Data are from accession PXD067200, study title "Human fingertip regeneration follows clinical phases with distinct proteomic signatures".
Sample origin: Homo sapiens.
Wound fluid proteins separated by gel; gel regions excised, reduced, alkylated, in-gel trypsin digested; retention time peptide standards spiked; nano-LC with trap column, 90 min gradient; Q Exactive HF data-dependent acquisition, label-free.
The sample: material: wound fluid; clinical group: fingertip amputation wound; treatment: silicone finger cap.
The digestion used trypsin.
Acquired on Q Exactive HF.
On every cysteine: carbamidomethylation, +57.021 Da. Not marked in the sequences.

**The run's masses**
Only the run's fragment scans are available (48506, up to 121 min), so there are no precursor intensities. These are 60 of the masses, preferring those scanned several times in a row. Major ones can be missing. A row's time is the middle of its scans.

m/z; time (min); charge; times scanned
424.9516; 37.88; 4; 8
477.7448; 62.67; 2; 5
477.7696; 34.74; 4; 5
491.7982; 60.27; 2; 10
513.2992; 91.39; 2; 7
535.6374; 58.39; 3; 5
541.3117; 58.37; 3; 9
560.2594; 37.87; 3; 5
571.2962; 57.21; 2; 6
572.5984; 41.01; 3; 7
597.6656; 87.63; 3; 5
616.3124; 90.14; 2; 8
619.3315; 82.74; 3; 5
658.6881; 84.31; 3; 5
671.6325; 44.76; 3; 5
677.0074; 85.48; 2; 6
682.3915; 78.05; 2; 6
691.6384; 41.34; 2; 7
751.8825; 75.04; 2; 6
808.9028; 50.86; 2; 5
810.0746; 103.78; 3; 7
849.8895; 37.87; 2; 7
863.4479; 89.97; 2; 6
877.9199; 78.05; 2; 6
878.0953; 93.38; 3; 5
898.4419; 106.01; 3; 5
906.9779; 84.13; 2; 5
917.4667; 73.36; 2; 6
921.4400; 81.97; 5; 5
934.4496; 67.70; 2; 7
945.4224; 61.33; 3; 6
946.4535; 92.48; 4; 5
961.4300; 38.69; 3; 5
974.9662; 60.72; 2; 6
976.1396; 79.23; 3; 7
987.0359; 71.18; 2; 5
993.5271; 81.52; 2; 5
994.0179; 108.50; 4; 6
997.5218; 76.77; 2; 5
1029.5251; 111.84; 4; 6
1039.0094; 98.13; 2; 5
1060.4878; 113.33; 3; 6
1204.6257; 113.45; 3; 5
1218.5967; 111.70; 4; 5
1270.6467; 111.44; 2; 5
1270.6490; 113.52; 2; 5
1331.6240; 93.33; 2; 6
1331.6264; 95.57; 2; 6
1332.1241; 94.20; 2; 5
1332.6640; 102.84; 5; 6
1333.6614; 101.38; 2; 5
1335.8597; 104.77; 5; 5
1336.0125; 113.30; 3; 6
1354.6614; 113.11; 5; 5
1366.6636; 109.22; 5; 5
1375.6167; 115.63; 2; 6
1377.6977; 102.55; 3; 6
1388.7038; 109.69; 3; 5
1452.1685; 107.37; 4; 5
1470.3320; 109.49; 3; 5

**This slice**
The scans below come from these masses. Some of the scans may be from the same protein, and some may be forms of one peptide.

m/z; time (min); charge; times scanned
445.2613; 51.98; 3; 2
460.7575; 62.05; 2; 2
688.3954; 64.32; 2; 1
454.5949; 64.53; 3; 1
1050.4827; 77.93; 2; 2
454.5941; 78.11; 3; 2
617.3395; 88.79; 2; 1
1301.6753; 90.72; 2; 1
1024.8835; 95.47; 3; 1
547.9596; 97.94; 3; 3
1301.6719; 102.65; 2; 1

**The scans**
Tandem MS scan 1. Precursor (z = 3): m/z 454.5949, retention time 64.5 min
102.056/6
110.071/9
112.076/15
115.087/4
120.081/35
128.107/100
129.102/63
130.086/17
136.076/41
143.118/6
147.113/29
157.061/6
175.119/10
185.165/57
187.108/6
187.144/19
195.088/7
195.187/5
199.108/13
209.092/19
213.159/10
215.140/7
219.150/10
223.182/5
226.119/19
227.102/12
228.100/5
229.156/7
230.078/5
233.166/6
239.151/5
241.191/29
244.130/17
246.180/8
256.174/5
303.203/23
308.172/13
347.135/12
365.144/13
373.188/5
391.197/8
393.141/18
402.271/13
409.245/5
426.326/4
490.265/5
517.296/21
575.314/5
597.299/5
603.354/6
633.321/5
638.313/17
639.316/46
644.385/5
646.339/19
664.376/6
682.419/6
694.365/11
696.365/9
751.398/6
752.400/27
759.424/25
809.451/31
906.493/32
Possible sequences:
  LVDKFLEDVK[+27.9949]K [90%]
Peak labels:
129.10 y1-H2O
185.17 a2
120.08 imm. F
906.49 y7
147.11 y1
759.42 y6
303.20 y2
517.30 y4
646.34 y5
130.09 y1-NH3
402.27 y3
213.16 b2
391.20 int. DKF
603.35 b5
102.06 imm. E
490.27 int. VDKF
575.31 y9(2+)

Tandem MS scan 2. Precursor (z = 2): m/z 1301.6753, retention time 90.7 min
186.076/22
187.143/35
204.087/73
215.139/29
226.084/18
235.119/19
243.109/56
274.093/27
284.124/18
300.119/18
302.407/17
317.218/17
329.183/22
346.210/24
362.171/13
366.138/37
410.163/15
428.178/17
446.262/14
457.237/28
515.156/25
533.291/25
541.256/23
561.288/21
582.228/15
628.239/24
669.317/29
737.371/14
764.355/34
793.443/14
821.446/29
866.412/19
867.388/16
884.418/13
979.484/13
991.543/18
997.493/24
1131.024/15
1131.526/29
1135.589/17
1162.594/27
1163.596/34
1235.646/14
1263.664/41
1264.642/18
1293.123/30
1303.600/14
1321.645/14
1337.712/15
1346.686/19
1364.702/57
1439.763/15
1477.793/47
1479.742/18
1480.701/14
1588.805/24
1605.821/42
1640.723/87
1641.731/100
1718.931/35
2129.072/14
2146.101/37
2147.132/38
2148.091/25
Possible sequences:
  TLNQPDSQLQLTTGNGLFLS[+27.9949]EGLK [80%]
Peak labels:
1364.70 y13
243.11 int. NQ
1477.79 y14
1605.82 y15
1263.66 y12
2146.10 y20
1718.93 y16
187.14 a2
1163.60 y11 isotope
821.45 y7
669.32 b6
215.14 b2
457.24 b4
1162.59 y11
997.49 b9
1588.81 y15-NH3
329.18 b3
561.29 y5
866.41 b8-H2O
1346.69 y13-H2O
300.12 int. PDS
1479.74 b14-H2O
991.54 y9
317.22 y3
428.18 int. QPDS
867.39 b8-NH3
446.26 y4
1480.70 b14-NH3
2129.07 y20-NH3
884.42 b8
979.48 b9-H2O

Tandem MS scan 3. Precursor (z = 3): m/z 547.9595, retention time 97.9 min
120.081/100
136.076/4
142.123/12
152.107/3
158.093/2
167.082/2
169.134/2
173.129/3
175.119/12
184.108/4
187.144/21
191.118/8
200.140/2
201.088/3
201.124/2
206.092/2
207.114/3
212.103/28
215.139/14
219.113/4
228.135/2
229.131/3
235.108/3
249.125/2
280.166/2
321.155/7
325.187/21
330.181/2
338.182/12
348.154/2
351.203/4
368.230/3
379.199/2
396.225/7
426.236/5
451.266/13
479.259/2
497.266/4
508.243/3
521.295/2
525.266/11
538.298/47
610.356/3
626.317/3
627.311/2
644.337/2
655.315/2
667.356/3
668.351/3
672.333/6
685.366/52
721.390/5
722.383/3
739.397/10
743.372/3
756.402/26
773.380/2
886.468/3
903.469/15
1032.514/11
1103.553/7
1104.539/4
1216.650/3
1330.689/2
Possible sequences:
  ITPNLAEFAFSLYR [99%]
Peak labels:
120.08 imm. F
685.37 y5
538.30 y4
212.10 int. PN
756.40 y6
187.14 a2
325.19 int. PNL
903.47 y7
215.14 b2
451.27 y3
175.12 y1
338.18 y2
525.27 int. PNLAE
1032.51 y8
739.40 b7
191.12 int. FA-CO
1103.55 y9
396.23 int. PNLA
321.16 y2-NH3
672.33 int. PNLAEF
426.24 b4
721.39 b7-H2O
219.11 int. FA
136.08 imm. Y
184.11 int. PN-CO
173.13 int. SL-CO
886.47 b8
508.24 y8-NH3(2+)
207.11 int. FS-CO
610.36 b6
201.09 int. AE
667.36 y5-H2O
235.11 int. FS
158.09 y1-NH3
228.14 int. NL
201.12 int. SL
200.14 int. NL-CO
348.15 int. AEF
1330.69 y11

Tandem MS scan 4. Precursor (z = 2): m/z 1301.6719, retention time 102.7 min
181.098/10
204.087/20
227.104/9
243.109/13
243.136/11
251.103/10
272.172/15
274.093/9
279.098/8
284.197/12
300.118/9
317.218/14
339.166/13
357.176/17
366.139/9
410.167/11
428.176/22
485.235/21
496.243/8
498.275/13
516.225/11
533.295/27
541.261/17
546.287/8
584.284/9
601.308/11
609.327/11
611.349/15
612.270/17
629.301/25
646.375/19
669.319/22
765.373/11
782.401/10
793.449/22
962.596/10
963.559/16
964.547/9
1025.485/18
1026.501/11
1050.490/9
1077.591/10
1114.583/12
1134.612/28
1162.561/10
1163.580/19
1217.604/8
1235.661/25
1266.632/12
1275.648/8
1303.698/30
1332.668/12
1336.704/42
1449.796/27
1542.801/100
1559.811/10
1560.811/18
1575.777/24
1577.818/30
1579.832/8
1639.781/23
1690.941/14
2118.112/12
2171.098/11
Possible sequences:
  [+27.9949]-TLNQPDSQLQLTTGNGLFLSEGLK [80%]
  T[+27.9949]LNQPDSQLQLTTGNGLFLSEGLK [10%]
Peak labels, taking the likeliest candidate:
1336.70 y13
1134.61 y11
1449.80 y14
533.30 y5
1235.66 y12
1639.78 b15
428.18 int. QPDS
793.45 y7
669.32 int. PDSQLQ
485.24 b4
646.38 y6
1025.49 b9
1560.81 y15-NH3
541.26 int. PDSQL
357.18 b3
963.56 y9
1690.94 y16
317.22 y3
339.17 b3-H2O
2118.11 y20
1266.63 b11
1114.58 y21-H2O(2+)
609.33 y12-H2O(2+)
243.14 b2
1077.59 y10
300.12 int. PDS

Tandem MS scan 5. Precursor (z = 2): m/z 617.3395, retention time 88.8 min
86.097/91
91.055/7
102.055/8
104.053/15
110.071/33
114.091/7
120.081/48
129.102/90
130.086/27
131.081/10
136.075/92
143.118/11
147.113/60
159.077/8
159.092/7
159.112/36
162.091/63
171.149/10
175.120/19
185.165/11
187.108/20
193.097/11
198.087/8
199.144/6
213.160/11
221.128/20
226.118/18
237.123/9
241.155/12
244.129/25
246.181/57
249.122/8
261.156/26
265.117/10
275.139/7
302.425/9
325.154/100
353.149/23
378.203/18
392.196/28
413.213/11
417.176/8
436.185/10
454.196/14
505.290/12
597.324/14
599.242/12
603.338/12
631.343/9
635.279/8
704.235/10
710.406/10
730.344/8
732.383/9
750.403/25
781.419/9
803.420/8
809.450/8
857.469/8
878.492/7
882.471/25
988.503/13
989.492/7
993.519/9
Possible sequences:
  [+27.9949]-LVDKFLEDVK [85%]
Peak labels:
86.10 imm. L/I
129.10 y1-H2O
147.11 y1
246.18 y2
120.08 imm. F
130.09 y1-NH3
750.40 y6
988.50 b8
241.16 b2
603.34 y5
213.16 a2
732.38 y6-H2O
631.34 b5
993.52 y8
102.06 imm. E
878.49 y7
114.09 a1

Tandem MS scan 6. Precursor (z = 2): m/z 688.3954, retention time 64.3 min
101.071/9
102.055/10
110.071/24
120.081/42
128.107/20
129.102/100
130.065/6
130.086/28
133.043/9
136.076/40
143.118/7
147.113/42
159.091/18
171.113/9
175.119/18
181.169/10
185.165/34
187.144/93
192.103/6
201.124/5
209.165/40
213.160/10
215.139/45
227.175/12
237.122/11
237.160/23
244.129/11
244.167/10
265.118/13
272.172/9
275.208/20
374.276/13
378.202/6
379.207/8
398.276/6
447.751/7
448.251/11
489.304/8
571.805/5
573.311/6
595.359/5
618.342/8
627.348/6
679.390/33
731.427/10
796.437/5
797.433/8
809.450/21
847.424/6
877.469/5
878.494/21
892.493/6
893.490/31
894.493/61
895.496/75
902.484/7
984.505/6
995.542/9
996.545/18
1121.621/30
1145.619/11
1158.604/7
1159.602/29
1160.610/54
Possible sequences:
  [+42.0106]-LVDKFLEDVKK [85%]
Peak labels:
129.10 y1-H2O
147.11 y1
120.08 imm. F
679.39 parent-H2O(2+)
1121.62 y9
130.09 y1-NH3
237.16 b2-H2O
878.49 y7
128.11 a1
275.21 y2
374.28 y3
227.18 a2
731.43 y6
102.06 imm. E
618.34 y5
489.30 y4
627.35 b5-H2O
984.51 b8-H2O

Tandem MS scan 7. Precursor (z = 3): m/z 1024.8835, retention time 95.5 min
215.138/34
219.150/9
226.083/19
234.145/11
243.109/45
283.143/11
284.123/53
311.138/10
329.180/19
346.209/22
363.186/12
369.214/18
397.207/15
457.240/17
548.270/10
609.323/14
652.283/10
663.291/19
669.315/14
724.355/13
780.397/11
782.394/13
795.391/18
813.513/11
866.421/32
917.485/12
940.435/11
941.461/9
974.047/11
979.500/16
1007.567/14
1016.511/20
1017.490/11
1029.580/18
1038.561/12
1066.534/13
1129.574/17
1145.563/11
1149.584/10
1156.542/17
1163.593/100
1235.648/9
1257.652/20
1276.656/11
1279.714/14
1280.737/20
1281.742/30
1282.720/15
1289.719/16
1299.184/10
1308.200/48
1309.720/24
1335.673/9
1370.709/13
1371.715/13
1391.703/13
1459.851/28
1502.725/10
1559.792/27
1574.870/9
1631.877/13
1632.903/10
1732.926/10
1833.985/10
Possible sequences: no confident match

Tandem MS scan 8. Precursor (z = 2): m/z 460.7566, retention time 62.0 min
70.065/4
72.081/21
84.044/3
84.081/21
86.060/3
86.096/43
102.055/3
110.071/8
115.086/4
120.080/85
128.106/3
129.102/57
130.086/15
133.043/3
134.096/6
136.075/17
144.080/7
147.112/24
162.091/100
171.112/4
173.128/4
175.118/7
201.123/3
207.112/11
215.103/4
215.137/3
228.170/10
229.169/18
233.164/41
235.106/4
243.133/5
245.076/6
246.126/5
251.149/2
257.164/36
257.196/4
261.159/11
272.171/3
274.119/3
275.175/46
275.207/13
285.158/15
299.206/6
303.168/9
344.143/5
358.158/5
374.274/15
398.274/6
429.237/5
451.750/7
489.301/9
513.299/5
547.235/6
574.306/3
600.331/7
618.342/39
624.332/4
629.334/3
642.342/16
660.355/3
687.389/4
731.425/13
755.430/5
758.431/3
Relative to scan 6, the neutral mass is about 455.28 Da lighter. The peaks in common include scan 6's y1, y2, y3, y4, y5 and y6.
Possible sequences:
  [+42.0106]-FLEDVKK [85%]
Peak labels:
162.09 a1
120.08 imm. F
129.10 y1-H2O
275.18 a2
86.10 imm. L/I
618.34 y5
147.11 y1
84.08 imm. K-NH3
72.08 imm. V
130.09 y1-NH3
374.27 y3
285.16 b2-H2O
731.43 y6
275.21 y2
228.17 int. VK
489.30 y4
303.17 b2
600.33 y5-H2O
451.75 parent-H2O(2+)
547.24 b4
245.08 int. ED
344.14 int. EDV
243.13 int. LE
358.16 int. LED
257.20 y2-H2O
215.10 int. DV
215.14 int. LE-CO
84.04 imm. E-H2O
102.06 imm. E

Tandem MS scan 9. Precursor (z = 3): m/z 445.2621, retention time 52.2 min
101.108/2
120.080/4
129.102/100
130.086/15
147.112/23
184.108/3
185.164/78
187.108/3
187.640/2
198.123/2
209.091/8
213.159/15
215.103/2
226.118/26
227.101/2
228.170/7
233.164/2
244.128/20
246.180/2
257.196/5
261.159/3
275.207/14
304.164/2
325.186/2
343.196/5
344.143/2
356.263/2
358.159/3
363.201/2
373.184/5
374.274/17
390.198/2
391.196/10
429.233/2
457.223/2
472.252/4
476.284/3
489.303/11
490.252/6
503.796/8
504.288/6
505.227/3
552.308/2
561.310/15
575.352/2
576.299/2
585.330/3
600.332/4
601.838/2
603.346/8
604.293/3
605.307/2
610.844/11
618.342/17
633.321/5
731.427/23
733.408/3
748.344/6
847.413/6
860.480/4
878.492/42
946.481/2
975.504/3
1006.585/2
Compared with scan 1, the neutral mass is about 28.00 Da lighter. Recurring here: scan 1's b2, b5 and y1. Moved by the same mass: scan 1's y2 to 275.21, y3 to 374.27, y4 to 489.30, y5 to 618.34, y6 to 731.43.
Possible sequences:
  LVDKFLEDVKK [99%]
Peak labels:
129.10 y1-H2O
185.16 a2
878.49 y7
731.43 y6
147.11 y1
244.13 int. DK
618.34 y5
374.27 y3
561.31 y9(2+)
213.16 b2
130.09 y1-NH3
275.21 y2
610.84 y10(2+)
489.30 y4
391.20 int. DKF
503.80 y8(2+)
603.35 b5
228.17 int. VK
257.20 y2-H2O
343.20 int. VDK
860.48 y7-H2O
120.08 imm. F
600.33 y5-H2O
505.23 int. FLED
261.16 int. FL
358.16 int. LED
187.11 int. VD-CO
215.10 int. VD
233.16 int. FL-CO
344.14 int. EDV
575.35 a5
552.31 y9-H2O(2+)
1006.59 y8
101.11 imm. K
187.64 y3(2+)
390.20 int. FLE
356.26 y3-H2O
601.84 y10-H2O(2+)

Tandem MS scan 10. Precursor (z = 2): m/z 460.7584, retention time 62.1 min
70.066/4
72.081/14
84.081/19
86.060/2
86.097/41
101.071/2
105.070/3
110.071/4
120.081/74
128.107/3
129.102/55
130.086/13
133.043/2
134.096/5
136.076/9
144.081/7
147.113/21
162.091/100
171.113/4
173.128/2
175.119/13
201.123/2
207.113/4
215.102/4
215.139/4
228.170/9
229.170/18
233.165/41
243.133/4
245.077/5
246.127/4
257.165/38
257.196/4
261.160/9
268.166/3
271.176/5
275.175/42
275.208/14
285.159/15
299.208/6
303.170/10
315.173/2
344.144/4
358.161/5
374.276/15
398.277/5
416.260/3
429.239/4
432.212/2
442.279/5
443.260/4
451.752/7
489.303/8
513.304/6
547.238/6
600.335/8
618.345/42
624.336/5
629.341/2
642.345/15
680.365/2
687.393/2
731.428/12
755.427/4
Same precursor as scan 8 and at about the same time. Recurring here: that scan's b2, b4, y1, y2, y3, y4, y5 and y6.
Possible sequences:
  [+42.0106]-FLEDVKK [85%]
Peak labels:
162.09 a1
120.08 imm. F
129.10 y1-H2O
275.18 a2
618.35 y5
86.10 imm. L/I
147.11 y1
84.08 imm. K-NH3
374.28 y3
285.16 b2-H2O
275.21 y2
72.08 imm. V
130.09 y1-NH3
731.43 y6
303.17 b2
228.17 int. VK
489.30 y4
600.34 y5-H2O
451.75 parent-H2O(2+)
547.24 b4
245.08 int. ED
358.16 int. LED
215.14 int. LE-CO
243.13 int. LE
215.10 int. DV
344.14 int. EDV
257.20 y2-H2O
432.21 b3

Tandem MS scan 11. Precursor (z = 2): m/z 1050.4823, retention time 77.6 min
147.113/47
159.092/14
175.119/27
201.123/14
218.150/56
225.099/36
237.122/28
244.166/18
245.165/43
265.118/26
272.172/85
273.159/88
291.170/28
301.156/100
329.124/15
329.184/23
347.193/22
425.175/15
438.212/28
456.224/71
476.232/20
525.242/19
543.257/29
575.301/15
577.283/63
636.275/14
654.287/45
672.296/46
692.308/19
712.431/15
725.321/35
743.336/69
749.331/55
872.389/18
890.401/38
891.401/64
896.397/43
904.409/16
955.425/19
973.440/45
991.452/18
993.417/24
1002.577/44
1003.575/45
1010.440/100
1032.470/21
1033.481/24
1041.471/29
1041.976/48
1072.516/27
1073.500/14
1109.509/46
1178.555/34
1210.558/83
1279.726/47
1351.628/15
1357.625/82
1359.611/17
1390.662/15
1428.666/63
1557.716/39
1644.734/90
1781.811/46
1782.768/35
Possible sequences:
  [+42.0106]-LYHSEAFTVNFGDTEEAK [90%]
Peak labels:
1010.44 y9
301.16 b2-H2O
1644.73 y15
1210.56 y11
1357.63 y12
456.22 b3
743.34 b6
891.40 y16(2+)
1428.67 y13
577.28 y5
218.15 y2
749.33 y7
1041.98 parent-NH3(2+)
147.11 y1
672.30 b5
1109.51 y10
1781.81 y16
654.29 b5-H2O
973.44 b8-H2O
896.40 y8
1557.72 y14
890.40 b7
225.10 int. HS
725.32 b6-H2O
543.26 b4
1041.47 parent-H2O(2+)
291.17 a2
438.21 b3-H2O
1072.52 b9-H2O
993.42 y9-NH3
329.18 y3-H2O
347.19 y3
476.23 y4
525.24 b4-H2O
692.31 y6
991.45 b8
872.39 b7-H2O
1351.63 b11
425.18 int. HSEA
201.12 y2-NH3

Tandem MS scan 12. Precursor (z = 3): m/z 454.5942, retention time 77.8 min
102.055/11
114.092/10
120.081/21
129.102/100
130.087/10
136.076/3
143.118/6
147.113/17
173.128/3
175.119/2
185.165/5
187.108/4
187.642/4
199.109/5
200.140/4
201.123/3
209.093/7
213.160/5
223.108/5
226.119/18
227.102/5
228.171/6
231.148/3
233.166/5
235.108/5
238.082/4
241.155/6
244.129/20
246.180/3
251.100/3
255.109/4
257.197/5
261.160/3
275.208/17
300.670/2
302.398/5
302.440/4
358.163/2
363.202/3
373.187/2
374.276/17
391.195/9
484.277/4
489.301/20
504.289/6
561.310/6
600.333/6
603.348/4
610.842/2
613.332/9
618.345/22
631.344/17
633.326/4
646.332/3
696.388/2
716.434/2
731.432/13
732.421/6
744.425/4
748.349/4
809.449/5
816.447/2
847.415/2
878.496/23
Compared with scan 9, the neutral mass is about 28.00 Da heavier. The peaks in common include that scan's y3, y3(2+), y4, y5, y6, y7, y9(2+) and y10(2+). Shifted by that mass: that scan's b2 to 241.16, b5 to 631.34.
Possible sequences:
  [+27.9949]-LVDKFLEDVKK [90%]
Peak labels:
129.10 y1-H2O
878.50 y7
618.35 y5
120.08 imm. F
244.13 int. DK
489.30 y4
631.34 b5
147.11 y1
275.21 y2
374.28 y3
731.43 y6
102.06 imm. E
114.09 a1
130.09 y1-NH3
391.20 int. DKF
613.33 b5-H2O
600.33 y5-H2O
561.31 y9(2+)
241.16 b2
228.17 int. VK
233.17 int. FL-CO
213.16 a2
257.20 y2-H2O
603.35 a5
484.28 b4
187.64 y3(2+)
744.43 b6
261.16 int. FL
610.84 y10(2+)
716.43 a6
300.67 y5-H2O(2+)
358.16 int. LED

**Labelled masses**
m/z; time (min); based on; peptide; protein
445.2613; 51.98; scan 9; LVDKFLEDVKK; SERPINA1
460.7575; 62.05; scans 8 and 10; [+42.0106]-FLEDVKK; SERPINA1
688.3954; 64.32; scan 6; [+42.0106]-LVDKFLEDVKK; SERPINA1
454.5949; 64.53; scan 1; LVDKFLEDVK[+27.9949]K; SERPINA1
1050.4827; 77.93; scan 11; [+42.0106]-LYHSEAFTVNFGDTEEAK; SERPINA1
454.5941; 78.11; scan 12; [+27.9949]-LVDKFLEDVKK; SERPINA1
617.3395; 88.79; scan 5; [+27.9949]-LVDKFLEDVK; SERPINA1
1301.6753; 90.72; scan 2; TLNQPDSQLQLTTGNGLFLS[+27.9949]EGLK (uncertain); SERPINA1, if the peptide is right
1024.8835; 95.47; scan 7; unknown; -
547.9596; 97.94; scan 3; ITPNLAEFAFSLYR; SERPINA1
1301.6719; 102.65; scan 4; [+27.9949]-TLNQPDSQLQLTTGNGLFLSEGLK (site uncertain); SERPINA1

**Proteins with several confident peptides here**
- Scans 1, 3, 4, 5, 6, 8, 9, 10, 11 and 12: 6 peptides of Alpha-1-antitrypsin (SERPINA1, P01009). These scans cover residues 50-63 and 126-178 of its 418 residues. Scan 2 may belong here too.